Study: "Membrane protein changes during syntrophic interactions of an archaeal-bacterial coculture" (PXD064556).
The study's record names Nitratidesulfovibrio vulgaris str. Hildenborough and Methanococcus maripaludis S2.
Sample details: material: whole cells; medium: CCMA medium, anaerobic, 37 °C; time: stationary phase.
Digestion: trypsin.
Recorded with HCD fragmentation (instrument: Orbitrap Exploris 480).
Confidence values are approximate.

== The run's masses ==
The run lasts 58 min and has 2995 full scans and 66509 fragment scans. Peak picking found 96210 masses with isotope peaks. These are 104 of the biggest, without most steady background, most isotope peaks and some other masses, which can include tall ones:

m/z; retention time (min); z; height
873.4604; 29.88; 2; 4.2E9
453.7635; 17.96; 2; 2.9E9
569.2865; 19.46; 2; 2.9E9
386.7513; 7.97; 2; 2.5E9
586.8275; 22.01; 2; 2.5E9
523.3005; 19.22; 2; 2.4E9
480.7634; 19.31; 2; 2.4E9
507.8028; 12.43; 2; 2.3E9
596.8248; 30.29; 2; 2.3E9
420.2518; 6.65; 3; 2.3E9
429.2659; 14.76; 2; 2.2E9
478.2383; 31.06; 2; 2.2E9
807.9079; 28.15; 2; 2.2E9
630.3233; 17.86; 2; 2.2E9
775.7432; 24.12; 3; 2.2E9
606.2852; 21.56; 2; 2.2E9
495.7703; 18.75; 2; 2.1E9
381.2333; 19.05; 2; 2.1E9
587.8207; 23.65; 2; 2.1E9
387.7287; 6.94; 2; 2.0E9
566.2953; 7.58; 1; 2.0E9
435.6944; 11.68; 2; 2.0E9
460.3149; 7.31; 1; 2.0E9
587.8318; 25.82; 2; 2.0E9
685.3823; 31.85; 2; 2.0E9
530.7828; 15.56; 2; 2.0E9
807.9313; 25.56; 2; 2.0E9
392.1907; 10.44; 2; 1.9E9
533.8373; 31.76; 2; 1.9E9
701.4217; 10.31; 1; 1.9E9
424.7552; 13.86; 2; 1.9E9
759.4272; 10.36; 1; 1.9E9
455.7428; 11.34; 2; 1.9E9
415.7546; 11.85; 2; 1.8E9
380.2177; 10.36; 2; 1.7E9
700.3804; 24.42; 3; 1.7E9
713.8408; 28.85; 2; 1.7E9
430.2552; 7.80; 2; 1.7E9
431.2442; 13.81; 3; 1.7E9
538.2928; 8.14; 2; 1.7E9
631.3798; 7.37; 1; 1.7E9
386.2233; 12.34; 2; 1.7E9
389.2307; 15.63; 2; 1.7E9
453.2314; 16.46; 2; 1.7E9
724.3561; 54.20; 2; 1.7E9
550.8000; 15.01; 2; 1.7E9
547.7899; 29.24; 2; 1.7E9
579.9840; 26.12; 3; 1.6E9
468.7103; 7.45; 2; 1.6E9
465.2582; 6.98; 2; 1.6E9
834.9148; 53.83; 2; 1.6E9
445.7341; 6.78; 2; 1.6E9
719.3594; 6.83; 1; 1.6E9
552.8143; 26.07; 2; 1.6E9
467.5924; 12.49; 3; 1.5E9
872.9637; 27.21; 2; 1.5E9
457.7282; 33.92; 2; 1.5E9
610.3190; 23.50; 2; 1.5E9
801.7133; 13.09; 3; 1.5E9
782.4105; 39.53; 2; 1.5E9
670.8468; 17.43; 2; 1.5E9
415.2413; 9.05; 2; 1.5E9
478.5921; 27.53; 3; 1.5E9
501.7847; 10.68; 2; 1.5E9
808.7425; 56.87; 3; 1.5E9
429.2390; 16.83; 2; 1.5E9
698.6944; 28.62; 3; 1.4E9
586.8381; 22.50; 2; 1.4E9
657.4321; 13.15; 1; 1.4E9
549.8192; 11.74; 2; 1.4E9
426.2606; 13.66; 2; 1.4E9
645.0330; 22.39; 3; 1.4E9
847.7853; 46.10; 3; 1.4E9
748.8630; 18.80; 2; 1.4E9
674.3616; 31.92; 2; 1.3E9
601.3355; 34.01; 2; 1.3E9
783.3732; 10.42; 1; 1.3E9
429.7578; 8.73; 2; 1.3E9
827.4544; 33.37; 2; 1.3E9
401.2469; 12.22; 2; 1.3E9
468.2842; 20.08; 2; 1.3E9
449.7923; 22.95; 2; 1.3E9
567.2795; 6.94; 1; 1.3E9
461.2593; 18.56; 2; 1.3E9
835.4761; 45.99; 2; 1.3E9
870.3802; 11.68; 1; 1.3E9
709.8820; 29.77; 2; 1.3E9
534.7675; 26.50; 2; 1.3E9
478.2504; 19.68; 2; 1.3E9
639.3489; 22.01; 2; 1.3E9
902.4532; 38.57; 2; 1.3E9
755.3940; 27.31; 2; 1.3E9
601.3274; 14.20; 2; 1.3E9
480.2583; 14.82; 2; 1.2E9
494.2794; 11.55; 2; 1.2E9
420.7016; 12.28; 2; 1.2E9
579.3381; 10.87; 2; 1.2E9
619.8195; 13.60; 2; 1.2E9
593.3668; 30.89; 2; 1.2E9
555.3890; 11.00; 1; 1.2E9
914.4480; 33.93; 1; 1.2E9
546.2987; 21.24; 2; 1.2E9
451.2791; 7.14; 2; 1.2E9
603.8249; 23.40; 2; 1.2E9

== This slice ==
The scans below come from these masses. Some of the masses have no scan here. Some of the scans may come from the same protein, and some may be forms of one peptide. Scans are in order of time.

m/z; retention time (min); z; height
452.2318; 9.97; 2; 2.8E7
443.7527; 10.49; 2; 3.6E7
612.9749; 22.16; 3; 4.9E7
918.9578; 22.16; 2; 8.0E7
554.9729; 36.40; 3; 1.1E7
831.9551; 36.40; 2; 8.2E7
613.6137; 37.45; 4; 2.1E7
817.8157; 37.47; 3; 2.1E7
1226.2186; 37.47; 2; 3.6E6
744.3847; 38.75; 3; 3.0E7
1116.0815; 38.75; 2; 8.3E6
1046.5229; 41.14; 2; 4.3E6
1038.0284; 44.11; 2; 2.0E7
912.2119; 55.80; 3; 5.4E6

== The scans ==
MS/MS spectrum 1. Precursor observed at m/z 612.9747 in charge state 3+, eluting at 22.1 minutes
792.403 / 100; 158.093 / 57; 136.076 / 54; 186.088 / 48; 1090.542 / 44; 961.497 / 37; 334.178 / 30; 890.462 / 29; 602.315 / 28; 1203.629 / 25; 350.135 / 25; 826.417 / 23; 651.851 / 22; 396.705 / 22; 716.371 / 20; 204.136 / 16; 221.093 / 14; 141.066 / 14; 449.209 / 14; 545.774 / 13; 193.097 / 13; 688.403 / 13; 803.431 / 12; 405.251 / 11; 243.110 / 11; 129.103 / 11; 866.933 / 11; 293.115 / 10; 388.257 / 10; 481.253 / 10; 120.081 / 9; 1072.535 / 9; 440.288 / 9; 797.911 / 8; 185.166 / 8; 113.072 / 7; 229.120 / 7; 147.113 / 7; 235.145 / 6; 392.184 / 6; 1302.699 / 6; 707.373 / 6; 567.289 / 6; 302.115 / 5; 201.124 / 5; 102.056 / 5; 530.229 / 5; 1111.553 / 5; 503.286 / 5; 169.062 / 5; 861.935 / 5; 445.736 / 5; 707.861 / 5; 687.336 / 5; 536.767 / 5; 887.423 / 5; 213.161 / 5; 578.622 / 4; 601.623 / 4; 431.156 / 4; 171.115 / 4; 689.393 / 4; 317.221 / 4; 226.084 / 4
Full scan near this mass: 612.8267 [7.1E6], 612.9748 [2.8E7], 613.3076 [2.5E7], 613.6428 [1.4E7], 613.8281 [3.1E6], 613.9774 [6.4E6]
Interpreted peaks: 147.113 -> y1 +K, 204.136 -> y2 +G, 317.221 -> y3 +L, 388.257 -> y4 +A, 503.286 -> y5 +D, 688.403 -> y7 +GK, 803.431 -> y8 +D, 890.462 -> y9 +S, 445.736 -> y9(2+), 961.497 -> y10 +A, 481.253 -> y10(2+), 1090.542 -> y11 +E, 545.774 -> y11(2+), 1203.629 -> y12 +I, 602.315 -> y12(2+), 1302.699 -> y13 +V, 651.851 -> y13(2+), 716.371 -> y14(2+) +E, 797.911 -> y15(2+) +Y, 826.417 -> y16(2+) +G, 861.935 -> y17(2+) +A, 186.088 -> b2 +NA, 243.110 -> b3 +G, 129.103 -> y1-H2O, 1072.535 -> y11-H2O, 536.767 -> y11-H2O(2+), 707.373 -> y14-H2O(2+), 707.861 -> y14-NH3(2+), 169.062 -> b2-NH3, 226.084 -> b3-NH3, 158.093 -> a2, 171.115 -> LG internal, 185.166 -> VI-CO internal, 193.097 -> GY-CO internal, 201.124 -> EV-CO internal, 213.161 -> VI internal, 221.093 -> GY internal, 229.120 -> EV internal, 293.115 -> YE internal, 350.135 -> GYE internal, 392.184 -> YEV internal, 102.056 -> imm. E, 136.076 -> imm. Y
Proposed peptide: NAGYEVIEASDGKDALGK (0.99)

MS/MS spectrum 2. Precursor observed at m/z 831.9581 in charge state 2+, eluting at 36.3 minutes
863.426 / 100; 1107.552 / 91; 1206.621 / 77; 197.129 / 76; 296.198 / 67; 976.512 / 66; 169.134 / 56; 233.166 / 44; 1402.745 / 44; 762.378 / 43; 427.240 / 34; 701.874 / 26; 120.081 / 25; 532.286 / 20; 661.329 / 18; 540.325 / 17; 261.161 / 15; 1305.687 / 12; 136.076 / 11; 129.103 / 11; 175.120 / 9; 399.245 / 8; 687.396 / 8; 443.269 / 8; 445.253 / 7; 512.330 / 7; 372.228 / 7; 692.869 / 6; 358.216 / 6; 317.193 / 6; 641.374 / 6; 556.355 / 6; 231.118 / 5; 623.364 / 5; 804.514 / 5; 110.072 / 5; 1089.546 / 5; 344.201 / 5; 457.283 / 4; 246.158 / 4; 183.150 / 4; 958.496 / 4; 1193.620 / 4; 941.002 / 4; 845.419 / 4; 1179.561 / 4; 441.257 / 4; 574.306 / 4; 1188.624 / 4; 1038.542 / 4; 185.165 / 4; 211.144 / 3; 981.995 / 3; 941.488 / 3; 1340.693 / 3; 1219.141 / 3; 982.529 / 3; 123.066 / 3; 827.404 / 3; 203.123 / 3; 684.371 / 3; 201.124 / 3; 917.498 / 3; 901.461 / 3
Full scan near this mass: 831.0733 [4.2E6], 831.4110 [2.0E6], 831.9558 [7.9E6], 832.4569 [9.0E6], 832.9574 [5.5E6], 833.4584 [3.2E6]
Interpreted peaks: 175.120 -> y1 +R, 246.158 -> y2 +A, 317.193 -> y3 +A, 445.253 -> y4 +Q, 532.286 -> y5 +S, 661.329 -> y6 +E, 762.378 -> y7 +T, 863.426 -> y8 +T, 976.512 -> y9 +L, 1107.552 -> y10 +M, 1206.621 -> y11 +V, 1305.687 -> y12 +V, 1402.745 -> y13 +P, 701.874 -> y13(2+), 261.161 -> b2 +FI, 358.216 -> b3 +P, 457.283 -> b4 +V, 556.355 -> b5 +V, 687.396 -> b6 +M, 845.419 -> y8-H2O, 958.496 -> y9-H2O, 1089.546 -> y10-H2O, 692.869 -> y13-H2O(2+), 233.166 -> a2, 169.134 -> PV-CO internal, 183.150 -> IP-CO internal, 197.129 -> PV internal, 203.123 -> VM-CO internal, 211.144 -> IP internal, 231.118 -> VM internal, 296.198 -> PVV internal, 344.201 -> VML internal, 427.240 -> PVVM internal, 443.269 -> VVML internal, 540.325 -> PVVML internal, 641.374 -> PVVMLT internal, 120.081 -> imm. F
Proposed peptide: FIPVVMLTTESQAAR (0.99)

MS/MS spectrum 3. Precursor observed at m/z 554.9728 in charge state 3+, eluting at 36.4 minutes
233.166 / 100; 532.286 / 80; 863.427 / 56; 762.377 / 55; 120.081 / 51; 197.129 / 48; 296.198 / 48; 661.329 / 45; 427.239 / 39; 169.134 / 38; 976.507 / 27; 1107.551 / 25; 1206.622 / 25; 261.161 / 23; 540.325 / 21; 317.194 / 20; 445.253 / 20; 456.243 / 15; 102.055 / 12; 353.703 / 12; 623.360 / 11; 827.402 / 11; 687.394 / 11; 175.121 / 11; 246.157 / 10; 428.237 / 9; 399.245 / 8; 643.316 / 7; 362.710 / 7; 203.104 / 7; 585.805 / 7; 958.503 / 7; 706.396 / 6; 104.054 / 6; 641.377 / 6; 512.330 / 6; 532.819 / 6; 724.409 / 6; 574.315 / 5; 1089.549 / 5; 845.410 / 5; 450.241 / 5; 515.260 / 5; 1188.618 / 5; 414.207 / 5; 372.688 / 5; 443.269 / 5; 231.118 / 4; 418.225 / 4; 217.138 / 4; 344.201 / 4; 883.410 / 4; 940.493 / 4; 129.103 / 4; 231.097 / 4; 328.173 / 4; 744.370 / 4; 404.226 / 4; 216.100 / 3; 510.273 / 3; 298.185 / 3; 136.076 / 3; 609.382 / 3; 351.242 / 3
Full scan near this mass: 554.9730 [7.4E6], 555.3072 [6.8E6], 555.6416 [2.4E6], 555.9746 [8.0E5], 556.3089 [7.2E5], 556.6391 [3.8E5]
The same neutral mass as scan 2, at another charge and at about the same time. The peaks in common include scan 2's y4, y5, y6, y7, y8, y9, y10 and y11.
Interpreted peaks: 175.121 -> y1 +R, 246.157 -> y2 +A, 317.194 -> y3 +A, 445.253 -> y4 +Q, 532.286 -> y5 +S, 661.329 -> y6 +E, 762.377 -> y7 +T, 863.427 -> y8 +T, 976.507 -> y9 +L, 1107.551 -> y10 +M, 1206.622 -> y11 +V, 261.161 -> b2 +FI, 687.394 -> b6, 515.260 -> y5-NH3, 643.316 -> y6-H2O, 744.370 -> y7-H2O, 372.688 -> y7-H2O(2+), 845.410 -> y8-H2O, 958.503 -> y9-H2O, 1089.549 -> y10-H2O, 1188.618 -> y11-H2O, 233.166 -> a2, 169.134 -> PV-CO internal, 197.129 -> PV internal, 203.104 -> TT internal, 216.100 -> SQ internal, 231.097 -> TE internal, 231.118 -> VM internal, 296.198 -> PVV internal, 344.201 -> VML internal, 427.239 -> PVVM internal, 443.269 -> VVML internal, 540.325 -> PVVML internal, 641.377 -> PVVMLT internal, 102.055 -> imm. E, 104.054 -> imm. M, 120.081 -> imm. F
Proposed peptide: FIPVVMLTTESQAAR (0.99)

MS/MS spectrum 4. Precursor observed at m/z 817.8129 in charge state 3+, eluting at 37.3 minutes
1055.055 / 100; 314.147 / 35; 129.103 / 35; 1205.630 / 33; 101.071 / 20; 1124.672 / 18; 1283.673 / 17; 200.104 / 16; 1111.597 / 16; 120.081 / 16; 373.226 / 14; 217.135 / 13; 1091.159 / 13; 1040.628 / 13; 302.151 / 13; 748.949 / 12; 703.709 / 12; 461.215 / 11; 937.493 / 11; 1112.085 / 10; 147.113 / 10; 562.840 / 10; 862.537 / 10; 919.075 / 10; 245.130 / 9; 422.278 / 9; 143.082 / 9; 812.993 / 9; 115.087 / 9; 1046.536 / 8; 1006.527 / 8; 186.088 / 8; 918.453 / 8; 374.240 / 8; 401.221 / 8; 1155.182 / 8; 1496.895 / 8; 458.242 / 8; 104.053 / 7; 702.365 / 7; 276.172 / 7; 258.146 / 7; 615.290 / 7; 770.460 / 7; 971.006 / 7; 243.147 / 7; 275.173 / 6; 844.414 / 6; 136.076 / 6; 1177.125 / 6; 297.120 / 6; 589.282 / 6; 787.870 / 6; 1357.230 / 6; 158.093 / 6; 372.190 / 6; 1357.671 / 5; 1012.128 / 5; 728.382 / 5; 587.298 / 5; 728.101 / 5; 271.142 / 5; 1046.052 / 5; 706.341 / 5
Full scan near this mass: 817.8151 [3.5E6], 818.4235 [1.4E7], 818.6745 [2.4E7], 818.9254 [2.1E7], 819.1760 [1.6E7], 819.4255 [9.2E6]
Interpreted peaks: 147.113 -> y1 +K, 275.173 -> y2 +Q, 374.240 -> y3 +V, 1124.672 -> y10, 562.840 -> y10(2+), 1496.895 -> y13 +PFK, 748.949 -> y13(2+), 812.993 -> y14(2+) +K, 862.537 -> y15(2+) +V, 919.075 -> y16(2+) +I, 1012.128 -> y17(2+) +W, 1040.628 -> y18(2+) +G, 1091.159 -> y19(2+) +T, 1155.182 -> y21(2+) +GA, 770.460 -> y21(3+), 143.082 -> b2 +AA, 200.104 -> b3 +G, 271.142 -> b4 +A, 372.190 -> b5 +T, 615.290 -> b7 +GW, 728.382 -> b8 +I, 129.103 -> y1-H2O, 258.146 -> y2-NH3, 115.087 -> a2, 243.147 -> a4, 587.298 -> a7, 373.226 -> KPF internal, 458.242 -> TGWI internal, 101.071 -> imm. Q, 120.081 -> imm. F
Proposed peptide: AAGATGWIVKPFKPEQLLAVVQK (0.99)
Probably co-isolated: NAQFPFGVGMLPANTRPGSPTGGGNFYIFKK, charge 4, m/z 818.42; its peaks: 186.088 -> b2, 314.147 -> b3, 422.278 -> y3, 461.215 -> b4, 918.453 -> b9

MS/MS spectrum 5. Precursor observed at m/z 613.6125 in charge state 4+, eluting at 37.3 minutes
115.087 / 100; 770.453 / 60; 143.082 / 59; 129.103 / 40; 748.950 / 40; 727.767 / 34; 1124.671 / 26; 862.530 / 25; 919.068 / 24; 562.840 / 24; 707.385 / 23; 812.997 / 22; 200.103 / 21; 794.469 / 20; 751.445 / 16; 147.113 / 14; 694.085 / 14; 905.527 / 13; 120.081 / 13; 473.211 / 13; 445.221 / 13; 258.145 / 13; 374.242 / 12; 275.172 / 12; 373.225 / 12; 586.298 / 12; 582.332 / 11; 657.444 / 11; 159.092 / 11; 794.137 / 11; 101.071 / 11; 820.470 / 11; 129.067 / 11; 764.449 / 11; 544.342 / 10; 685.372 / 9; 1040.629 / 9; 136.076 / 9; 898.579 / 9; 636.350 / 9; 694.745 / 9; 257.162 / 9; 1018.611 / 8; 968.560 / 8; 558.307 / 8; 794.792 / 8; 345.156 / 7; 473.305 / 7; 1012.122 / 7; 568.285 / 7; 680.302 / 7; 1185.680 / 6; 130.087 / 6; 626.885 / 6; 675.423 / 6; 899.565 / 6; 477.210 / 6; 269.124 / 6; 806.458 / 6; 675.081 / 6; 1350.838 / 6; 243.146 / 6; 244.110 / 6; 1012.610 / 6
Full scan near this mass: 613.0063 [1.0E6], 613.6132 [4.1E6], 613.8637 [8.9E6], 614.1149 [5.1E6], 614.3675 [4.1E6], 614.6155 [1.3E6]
Same neutral mass as scan 4, at another charge and at about the same time. Shared peaks include that scan's y10(2+), y13(2+), y14(2+), y15(2+), y16(2+), y17(2+), y18(2+) and y21(3+).
Interpreted peaks: 147.113 -> y1 +K, 275.172 -> y2 +Q, 374.242 -> y3 +V, 473.305 -> y4 +V, 544.342 -> y5 +A, 898.579 -> y8 +QLL, 1124.671 -> y10 +PE, 562.840 -> y10(2+), 626.885 -> y11(2+) +K, 748.950 -> y13(2+) +PF, 812.997 -> y14(2+) +K, 862.530 -> y15(2+) +V, 919.068 -> y16(2+) +I, 1012.122 -> y17(2+) +W, 675.081 -> y17(3+), 1040.629 -> y18(2+) +G, 694.085 -> y18(3+), 727.767 -> y19(3+) +T, 751.445 -> y20(3+) +A, 770.453 -> y21(3+) +G, 794.137 -> y22(3+) +A, 143.082 -> b2 +AA, 200.103 -> b3 +G, 129.103 -> y1-H2O, 130.087 -> y1-NH3, 257.162 -> y2-H2O, 258.145 -> y2-NH3, 115.087 -> a2, 129.067 -> AG internal, 244.110 -> GW internal, 345.156 -> TGW internal, 373.225 -> KPF internal, 101.071 -> imm. Q, 120.081 -> imm. F, 159.092 -> imm. W, 794.469 -> y22(3+) iso1
Proposed peptide: AAGATGWIVKPFKPEQLLAVVQK (0.99)

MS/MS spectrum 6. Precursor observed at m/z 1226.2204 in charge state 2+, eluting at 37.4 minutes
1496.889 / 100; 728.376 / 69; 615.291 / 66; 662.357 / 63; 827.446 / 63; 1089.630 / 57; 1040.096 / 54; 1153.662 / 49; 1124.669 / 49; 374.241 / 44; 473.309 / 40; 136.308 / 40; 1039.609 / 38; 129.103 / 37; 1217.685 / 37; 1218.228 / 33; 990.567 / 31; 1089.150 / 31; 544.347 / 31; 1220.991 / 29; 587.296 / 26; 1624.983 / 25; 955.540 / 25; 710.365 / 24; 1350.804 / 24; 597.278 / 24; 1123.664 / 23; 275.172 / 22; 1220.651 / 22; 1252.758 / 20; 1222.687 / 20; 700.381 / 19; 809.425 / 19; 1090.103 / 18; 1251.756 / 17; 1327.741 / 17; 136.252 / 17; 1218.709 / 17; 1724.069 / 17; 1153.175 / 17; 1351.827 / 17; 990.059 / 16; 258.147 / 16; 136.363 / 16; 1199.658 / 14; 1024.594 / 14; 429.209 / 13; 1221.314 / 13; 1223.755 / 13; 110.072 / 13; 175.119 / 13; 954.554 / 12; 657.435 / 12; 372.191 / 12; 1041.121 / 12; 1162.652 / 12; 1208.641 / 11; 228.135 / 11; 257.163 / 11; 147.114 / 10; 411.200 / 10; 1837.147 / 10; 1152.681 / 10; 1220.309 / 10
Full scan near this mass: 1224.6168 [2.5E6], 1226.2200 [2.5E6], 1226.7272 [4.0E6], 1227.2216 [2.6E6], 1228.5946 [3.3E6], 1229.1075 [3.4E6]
Same neutral mass as scan 5, in a different charge state and at about the same time. Recurring here: scan 5's y1, y2, y3, y4, y5 and y10.
Interpreted peaks: 147.114 -> y1 +K, 275.172 -> y2 +Q, 374.241 -> y3 +V, 473.309 -> y4 +V, 544.347 -> y5 +A, 657.435 -> y6 +L, 1124.669 -> y10, 1252.758 -> y11 +K, 1496.889 -> y13 +PF, 1624.983 -> y14 +K, 1724.069 -> y15 +V, 1837.147 -> y16 +I, 372.191 -> b5, 429.209 -> b6 +G, 615.291 -> b7 +W, 728.376 -> b8 +I, 827.446 -> b9 +V, 955.540 -> b10 +K, 1199.658 -> b12 +PF, 1327.741 -> b13 +K, 954.554 -> b18(2+), 990.059 -> b19(2+) +A, 1039.609 -> b20(2+) +V, 1153.175 -> b22(2+) +VQ, 129.103 -> y1-H2O, 257.163 -> y2-H2O, 258.147 -> y2-NH3, 411.200 -> b6-H2O, 597.278 -> b7-H2O, 710.365 -> b8-H2O, 809.425 -> b9-H2O, 587.296 -> a7, 700.381 -> a8, 1217.685 -> p-NH3(2+), 228.135 -> VQ internal, 990.567 -> b19(2+) iso1
Proposed peptide: AAGATGWIVKPFKPEQLLAVVQK (0.99)

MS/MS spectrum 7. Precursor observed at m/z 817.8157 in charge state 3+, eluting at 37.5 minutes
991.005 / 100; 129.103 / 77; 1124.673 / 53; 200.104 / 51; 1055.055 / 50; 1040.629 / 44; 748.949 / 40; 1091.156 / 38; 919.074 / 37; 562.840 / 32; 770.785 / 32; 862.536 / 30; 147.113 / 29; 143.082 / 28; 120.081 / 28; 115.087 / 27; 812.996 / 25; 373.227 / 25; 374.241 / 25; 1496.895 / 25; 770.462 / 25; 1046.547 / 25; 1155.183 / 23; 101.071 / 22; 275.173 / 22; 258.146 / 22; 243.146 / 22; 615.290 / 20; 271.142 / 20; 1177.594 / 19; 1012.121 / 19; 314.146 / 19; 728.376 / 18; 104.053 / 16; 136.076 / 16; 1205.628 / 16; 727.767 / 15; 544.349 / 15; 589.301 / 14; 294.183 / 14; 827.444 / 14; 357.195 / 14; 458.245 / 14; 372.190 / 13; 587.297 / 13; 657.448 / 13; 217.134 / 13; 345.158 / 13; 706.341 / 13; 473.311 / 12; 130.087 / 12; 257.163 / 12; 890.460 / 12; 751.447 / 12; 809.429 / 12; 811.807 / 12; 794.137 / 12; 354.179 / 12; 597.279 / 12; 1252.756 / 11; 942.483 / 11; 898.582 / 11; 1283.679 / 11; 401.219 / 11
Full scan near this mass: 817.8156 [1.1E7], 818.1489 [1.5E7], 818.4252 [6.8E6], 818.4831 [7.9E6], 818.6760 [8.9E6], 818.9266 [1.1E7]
The same neutral mass as scan 6, in a different charge state and at about the same time. Recurring here: scan 6's y1, y2, y3, y4, y5, y10, y11 and y13.
Interpreted peaks: 147.113 -> y1 +K, 275.173 -> y2 +Q, 374.241 -> y3 +V, 473.311 -> y4 +V, 544.349 -> y5 +A, 898.582 -> y8 +QLL, 1124.673 -> y10 +PE, 562.840 -> y10(2+), 1252.756 -> y11 +K, 1496.895 -> y13 +PF, 748.949 -> y13(2+), 812.996 -> y14(2+) +K, 862.536 -> y15(2+) +V, 919.074 -> y16(2+) +I, 1012.121 -> y17(2+) +W, 1040.629 -> y18(2+) +G, 1091.156 -> y19(2+) +T, 751.447 -> y20(3+) +A, 1155.183 -> y21(2+) +G, 794.137 -> y22(3+) +A, 143.082 -> b2 +AA, 200.104 -> b3 +G, 271.142 -> b4 +A, 372.190 -> b5 +T, 615.290 -> b7 +GW, 728.376 -> b8 +I, 827.444 -> b9 +V, 129.103 -> y1-H2O, 130.087 -> y1-NH3, 257.163 -> y2-H2O, 258.146 -> y2-NH3, 354.179 -> b5-H2O, 597.279 -> b7-H2O, 809.429 -> b9-H2O, 115.087 -> a2, 243.146 -> a4, 587.297 -> a7, 811.807 -> p-H2O(3+), 345.158 -> TGW internal, 357.195 -> GWI internal, 373.227 -> KPF internal, 458.245 -> TGWI internal, 101.071 -> imm. Q, 120.081 -> imm. F
Proposed peptide: AAGATGWIVKPFKPEQLLAVVQK (0.99)

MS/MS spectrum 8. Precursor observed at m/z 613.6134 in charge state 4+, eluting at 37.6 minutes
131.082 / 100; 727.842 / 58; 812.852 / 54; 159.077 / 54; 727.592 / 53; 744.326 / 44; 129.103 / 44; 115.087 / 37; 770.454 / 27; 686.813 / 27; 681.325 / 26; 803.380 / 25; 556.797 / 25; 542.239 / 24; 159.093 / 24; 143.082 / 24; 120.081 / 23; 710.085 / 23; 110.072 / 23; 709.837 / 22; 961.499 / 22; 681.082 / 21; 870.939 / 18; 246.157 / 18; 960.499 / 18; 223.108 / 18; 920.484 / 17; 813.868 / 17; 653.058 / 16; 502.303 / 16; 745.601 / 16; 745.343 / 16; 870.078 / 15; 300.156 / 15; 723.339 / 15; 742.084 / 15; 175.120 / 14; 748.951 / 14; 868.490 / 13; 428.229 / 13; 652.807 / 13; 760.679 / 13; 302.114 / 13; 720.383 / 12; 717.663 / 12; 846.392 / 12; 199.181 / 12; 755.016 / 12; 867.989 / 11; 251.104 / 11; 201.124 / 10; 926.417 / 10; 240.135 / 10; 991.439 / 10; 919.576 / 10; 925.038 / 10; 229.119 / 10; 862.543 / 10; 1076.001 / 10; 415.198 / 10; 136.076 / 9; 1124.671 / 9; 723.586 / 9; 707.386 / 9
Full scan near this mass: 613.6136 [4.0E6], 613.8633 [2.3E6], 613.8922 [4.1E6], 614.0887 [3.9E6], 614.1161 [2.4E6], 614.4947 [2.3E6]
Same neutral mass as scan 7, in a different charge state and at about the same time. Recurring here: that scan's b2, y10 and y13(2+).
Interpreted peaks: 1124.671 -> y10, 748.951 -> y13(2+) +PFK, 770.454 -> y21(3+), 143.082 -> b2 +AA, 129.103 -> y1-H2O, 115.087 -> a2, 120.081 -> imm. F, 159.093 -> imm. W
Proposed peptide: AAGATGWIVKPFKPEQLLAVVQK (0.60); other (0.40)

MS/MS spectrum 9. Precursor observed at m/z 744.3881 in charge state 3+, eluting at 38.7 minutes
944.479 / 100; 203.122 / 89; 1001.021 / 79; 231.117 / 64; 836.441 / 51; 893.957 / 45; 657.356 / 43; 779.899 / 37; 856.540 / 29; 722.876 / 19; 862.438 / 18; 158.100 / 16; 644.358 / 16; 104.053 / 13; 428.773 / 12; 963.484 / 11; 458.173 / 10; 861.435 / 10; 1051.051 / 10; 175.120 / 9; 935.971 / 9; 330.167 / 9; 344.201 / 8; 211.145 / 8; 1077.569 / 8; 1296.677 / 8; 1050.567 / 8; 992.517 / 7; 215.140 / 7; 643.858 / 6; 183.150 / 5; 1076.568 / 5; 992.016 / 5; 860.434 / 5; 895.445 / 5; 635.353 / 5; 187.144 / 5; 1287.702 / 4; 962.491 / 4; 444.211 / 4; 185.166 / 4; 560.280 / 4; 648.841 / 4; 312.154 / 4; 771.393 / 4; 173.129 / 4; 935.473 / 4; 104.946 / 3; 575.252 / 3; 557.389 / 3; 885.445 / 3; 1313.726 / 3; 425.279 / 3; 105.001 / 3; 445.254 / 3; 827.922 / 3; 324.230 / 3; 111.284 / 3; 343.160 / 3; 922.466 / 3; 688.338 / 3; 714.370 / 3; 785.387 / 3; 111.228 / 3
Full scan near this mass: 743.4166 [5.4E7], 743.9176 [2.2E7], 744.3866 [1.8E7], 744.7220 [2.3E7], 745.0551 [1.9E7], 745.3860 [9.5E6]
Interpreted peaks: 175.120 -> y1 +R, 557.389 -> y4 +LIR, 856.540 -> y7 +GIE, 428.773 -> y7(2+), 657.356 -> y11(2+), 722.876 -> y12(2+) +M, 779.899 -> y13(2+) +N, 836.441 -> y14(2+) +L, 893.957 -> y15(2+) +D, 944.479 -> y16(2+) +T, 1001.021 -> y17(2+) +I, 231.117 -> b2 +MV, 344.201 -> b3 +I, 445.254 -> b4 +T, 560.280 -> b5 +D, 1296.677 -> y11-NH3, 648.841 -> y11-NH3(2+), 714.370 -> y12-NH3(2+), 771.393 -> y13-NH3(2+), 827.922 -> y14-NH3(2+), 885.445 -> y15-NH3(2+), 935.473 -> y16-H2O(2+), 935.971 -> y16-NH3(2+), 992.016 -> y17-H2O(2+), 992.517 -> y17-NH3(2+), 203.122 -> a2, 187.144 -> IT-CO internal, 215.140 -> IT internal, 312.154 -> ITD-H2O internal, 330.167 -> ITD internal, 444.211 -> TDLN internal, 458.173 -> PNMD internal, 104.053 -> imm. M
Proposed peptide: MVITDLNMPNMDGIELIRR (0.99)

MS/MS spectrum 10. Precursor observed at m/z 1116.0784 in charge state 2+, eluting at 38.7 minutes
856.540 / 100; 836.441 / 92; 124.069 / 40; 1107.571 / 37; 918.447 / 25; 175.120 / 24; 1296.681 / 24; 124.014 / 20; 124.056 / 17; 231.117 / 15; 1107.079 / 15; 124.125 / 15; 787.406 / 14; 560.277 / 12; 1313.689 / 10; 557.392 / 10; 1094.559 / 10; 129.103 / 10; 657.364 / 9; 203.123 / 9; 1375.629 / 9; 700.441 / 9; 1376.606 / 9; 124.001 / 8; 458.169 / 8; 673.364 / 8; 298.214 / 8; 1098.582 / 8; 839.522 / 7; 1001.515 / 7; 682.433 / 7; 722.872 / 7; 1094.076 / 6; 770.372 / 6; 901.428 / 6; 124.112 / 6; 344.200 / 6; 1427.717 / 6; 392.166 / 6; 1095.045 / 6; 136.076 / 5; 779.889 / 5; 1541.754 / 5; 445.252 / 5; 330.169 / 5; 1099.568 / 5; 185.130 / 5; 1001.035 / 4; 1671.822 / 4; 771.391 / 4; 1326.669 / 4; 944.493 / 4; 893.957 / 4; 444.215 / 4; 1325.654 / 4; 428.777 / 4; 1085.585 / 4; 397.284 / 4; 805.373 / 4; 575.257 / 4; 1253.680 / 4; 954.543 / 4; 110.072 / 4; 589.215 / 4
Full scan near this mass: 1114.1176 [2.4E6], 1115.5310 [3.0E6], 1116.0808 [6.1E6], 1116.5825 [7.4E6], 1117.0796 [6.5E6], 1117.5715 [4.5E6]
Same neutral mass as scan 9, in a different charge state and at about the same time. The peaks in common include scan 9's y7, y11(2+), y12(2+), y13(2+), y14(2+), y15(2+), y16(2+) and y17(2+).
Interpreted peaks: 175.120 -> y1 +R, 557.392 -> y4 +LIR, 856.540 -> y7 +GIE, 1313.689 -> y11, 657.364 -> y11(2+), 722.872 -> y12(2+) +M, 779.889 -> y13(2+) +N, 836.441 -> y14(2+) +L, 893.957 -> y15(2+) +D, 944.493 -> y16(2+) +T, 1001.035 -> y17(2+) +I, 231.117 -> b2 +MV, 344.200 -> b3 +I, 445.252 -> b4 +T, 560.277 -> b5 +D, 673.364 -> b6 +L, 787.406 -> b7 +N, 918.447 -> b8 +M, 1375.629 -> b12, 839.522 -> y7-NH3, 954.543 -> y8-NH3, 1085.585 -> y9-NH3, 1296.681 -> y11-NH3, 1427.717 -> y12-NH3, 1541.754 -> y13-NH3, 771.391 -> y13-NH3(2+), 770.372 -> b7-NH3, 901.428 -> b8-NH3, 203.123 -> a2, 1107.079 -> p-H2O(2+), 1107.571 -> p-NH3(2+), 330.169 -> ITD internal, 458.169 -> PNMD internal
Proposed peptide: MVITDLNMPNMDGIELIRR (0.99)

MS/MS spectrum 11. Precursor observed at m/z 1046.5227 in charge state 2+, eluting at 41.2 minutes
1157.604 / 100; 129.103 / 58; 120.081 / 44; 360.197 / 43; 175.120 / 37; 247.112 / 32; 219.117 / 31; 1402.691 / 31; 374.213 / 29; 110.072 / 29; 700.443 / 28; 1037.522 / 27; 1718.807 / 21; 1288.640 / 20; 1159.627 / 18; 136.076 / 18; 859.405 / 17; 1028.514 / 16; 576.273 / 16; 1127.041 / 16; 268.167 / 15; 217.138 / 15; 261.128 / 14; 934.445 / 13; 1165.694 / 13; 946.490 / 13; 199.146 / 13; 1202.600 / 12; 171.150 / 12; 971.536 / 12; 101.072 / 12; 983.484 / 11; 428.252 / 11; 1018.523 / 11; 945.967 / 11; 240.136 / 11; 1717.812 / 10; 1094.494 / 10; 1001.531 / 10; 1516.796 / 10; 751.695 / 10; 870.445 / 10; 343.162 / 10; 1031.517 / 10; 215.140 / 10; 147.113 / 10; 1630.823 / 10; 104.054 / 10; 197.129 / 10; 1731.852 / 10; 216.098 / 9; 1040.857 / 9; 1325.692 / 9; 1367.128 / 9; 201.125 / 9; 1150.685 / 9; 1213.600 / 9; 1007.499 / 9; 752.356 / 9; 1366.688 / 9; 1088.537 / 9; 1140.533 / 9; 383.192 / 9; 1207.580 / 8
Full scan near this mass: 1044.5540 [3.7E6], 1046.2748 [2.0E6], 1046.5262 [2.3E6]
Interpreted peaks: 175.120 -> y1 +R, 700.443 -> y6, 1157.604 -> y10, 1288.640 -> y11 +M, 1402.691 -> y12 +N, 1731.852 -> y15 +TDL, 247.112 -> b2 +M[Oxidation]V, 360.197 -> b3 +I, 576.273 -> b5 +TD, 934.445 -> b8 +LNM, 870.445 -> b8-CH4SO, 219.117 -> a2, 1037.522 -> p-NH3(2+), 343.162 -> DLN internal, 104.054 -> imm. M
Proposed peptide: M[Oxidation]VITDLNMPNMDGIELIR as its M+1 isotope (0.99)

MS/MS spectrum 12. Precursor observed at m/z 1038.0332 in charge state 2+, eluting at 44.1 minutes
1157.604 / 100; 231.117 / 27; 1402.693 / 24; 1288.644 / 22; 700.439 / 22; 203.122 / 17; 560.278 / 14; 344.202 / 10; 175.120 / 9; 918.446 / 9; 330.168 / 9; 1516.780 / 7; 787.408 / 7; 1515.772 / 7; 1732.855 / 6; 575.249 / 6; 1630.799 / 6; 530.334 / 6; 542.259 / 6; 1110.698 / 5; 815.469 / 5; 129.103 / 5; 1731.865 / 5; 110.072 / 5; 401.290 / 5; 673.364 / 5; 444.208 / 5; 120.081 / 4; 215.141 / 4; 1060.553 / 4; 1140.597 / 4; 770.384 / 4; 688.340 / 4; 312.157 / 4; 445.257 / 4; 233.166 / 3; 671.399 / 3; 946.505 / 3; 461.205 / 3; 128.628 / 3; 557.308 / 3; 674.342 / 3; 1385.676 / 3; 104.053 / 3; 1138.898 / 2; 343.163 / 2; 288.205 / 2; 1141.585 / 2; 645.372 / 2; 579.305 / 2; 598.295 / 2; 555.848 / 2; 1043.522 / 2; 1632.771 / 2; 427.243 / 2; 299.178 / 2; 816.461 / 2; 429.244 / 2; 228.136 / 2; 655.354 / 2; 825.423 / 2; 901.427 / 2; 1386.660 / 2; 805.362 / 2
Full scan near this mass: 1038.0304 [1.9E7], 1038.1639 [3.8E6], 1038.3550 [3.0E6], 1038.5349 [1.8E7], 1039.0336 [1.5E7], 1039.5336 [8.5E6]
Against scan 10, the neutral mass is about 156.09 Da lighter. The peaks in common include scan 10's b2, b3, b5, b6, b7, b8 and y1. Shifted by that mass, divided by the ion's charge: that scan's y7 to 700.439 (y6 here), y11 to 1157.604 (y10 here), y11(2+) to 579.305 (y10(2+) here).
Interpreted peaks: 175.120 -> y1 +R, 288.205 -> y2 +I, 401.290 -> y3 +L, 530.334 -> y4 +E, 700.439 -> y6 +GI, 815.469 -> y7 +D, 946.505 -> y8 +M, 1060.553 -> y9 +N, 1157.604 -> y10 +P, 579.305 -> y10(2+), 1288.644 -> y11 +M, 1402.693 -> y12 +N, 1515.772 -> y13 +L, 1630.799 -> y14 +D, 1731.865 -> y15 +T, 231.117 -> b2 +MV, 344.202 -> b3 +I, 560.278 -> b5 +TD, 673.364 -> b6 +L, 787.408 -> b7 +N, 918.446 -> b8 +M, 1043.522 -> y9-NH3, 1385.676 -> y12-NH3, 427.243 -> b4-H2O, 655.354 -> b6-H2O, 770.384 -> b7-NH3, 901.427 -> b8-NH3, 203.122 -> a2, 645.372 -> a6, 215.141 -> IT internal, 228.136 -> LN internal, 312.157 -> ITD-H2O internal, 330.168 -> ITD internal, 343.163 -> DLN internal, 444.208 -> TDLN internal, 104.053 -> imm. M, 1516.780 -> y13 iso1, 1732.855 -> y15 iso1
Proposed peptide: MVITDLNMPNMDGIELIR (0.99)

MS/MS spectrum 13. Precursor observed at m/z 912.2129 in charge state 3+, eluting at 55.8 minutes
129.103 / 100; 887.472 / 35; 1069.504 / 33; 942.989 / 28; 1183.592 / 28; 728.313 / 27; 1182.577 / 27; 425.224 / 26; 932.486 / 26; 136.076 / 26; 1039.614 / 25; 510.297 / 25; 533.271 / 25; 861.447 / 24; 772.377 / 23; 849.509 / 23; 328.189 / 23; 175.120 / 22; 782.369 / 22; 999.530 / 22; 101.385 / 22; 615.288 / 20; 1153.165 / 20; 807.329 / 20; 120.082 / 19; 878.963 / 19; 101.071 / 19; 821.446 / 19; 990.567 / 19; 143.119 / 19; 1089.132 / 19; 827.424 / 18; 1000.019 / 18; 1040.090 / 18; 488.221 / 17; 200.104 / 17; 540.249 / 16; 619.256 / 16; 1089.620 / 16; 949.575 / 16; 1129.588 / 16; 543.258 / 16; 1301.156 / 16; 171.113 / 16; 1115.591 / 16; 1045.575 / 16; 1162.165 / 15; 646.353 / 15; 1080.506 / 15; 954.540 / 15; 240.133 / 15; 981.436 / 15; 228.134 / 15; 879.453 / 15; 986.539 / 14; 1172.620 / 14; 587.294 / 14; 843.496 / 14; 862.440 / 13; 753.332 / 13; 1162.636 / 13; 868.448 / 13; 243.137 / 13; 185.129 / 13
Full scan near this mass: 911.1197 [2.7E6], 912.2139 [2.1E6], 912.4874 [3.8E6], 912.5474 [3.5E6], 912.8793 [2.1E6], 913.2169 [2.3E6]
Against scan 6, the neutral mass is about 283.19 Da heavier. Recurring here: that scan's b7, b18(2+), b20(2+) and b22(2+).
Interpreted peaks: 200.104 -> b3 +AAG, 615.288 -> b7, 954.540 -> b18(2+), 1039.614 -> b20(2+) +AV, 1089.132 -> b21(2+) +V, 1153.165 -> b22(2+) +Q, 171.113 -> y2-H2O, 587.294 -> a7, 101.071 -> imm. Q, 120.082 -> imm. F
Proposed peptide: AAGATGWIVKPFKPEQLLAVVQKLLG (0.60); other (0.40)

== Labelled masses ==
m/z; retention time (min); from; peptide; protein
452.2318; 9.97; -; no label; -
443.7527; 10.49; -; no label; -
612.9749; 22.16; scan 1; NAGYEVIEASDGKDALGK; cheY-1
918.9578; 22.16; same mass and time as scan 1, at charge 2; NAGYEVIEASDGKDALGK; cheY-1
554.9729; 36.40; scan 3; FIPVVMLTTESQAAR; cheY-1
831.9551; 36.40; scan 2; FIPVVMLTTESQAAR; cheY-1
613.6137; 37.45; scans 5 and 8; AAGATGWIVKPFKPEQLLAVVQK; cheY-1
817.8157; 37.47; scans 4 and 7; AAGATGWIVKPFKPEQLLAVVQK; cheY-1
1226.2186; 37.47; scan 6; AAGATGWIVKPFKPEQLLAVVQK; cheY-1
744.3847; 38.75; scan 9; MVITDLNMPNMDGIELIRR; cheY-1
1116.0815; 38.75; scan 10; MVITDLNMPNMDGIELIRR; cheY-1
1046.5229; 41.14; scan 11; M[Oxidation]VITDLNMPNMDGIELIR as its M+1 isotope; cheY-1
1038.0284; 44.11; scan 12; MVITDLNMPNMDGIELIR; cheY-1
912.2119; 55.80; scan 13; AAGATGWIVKPFKPEQLLAVVQKLLG (uncertain); cheY-1, if the peptide is right

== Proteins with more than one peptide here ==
- Scans 1, 2, 3, 4, 5, 6, 7, 9, 10, 11 and 12: 5 peptides of Chemotaxis protein CheY (cheY-1, Q72BP1, Nitratidesulfovibrio vulgaris). These scans cover residues 24-41, 48-66, 75-89 and 95-117 of its 120 residues. Scans 8 and 13 may belong here too.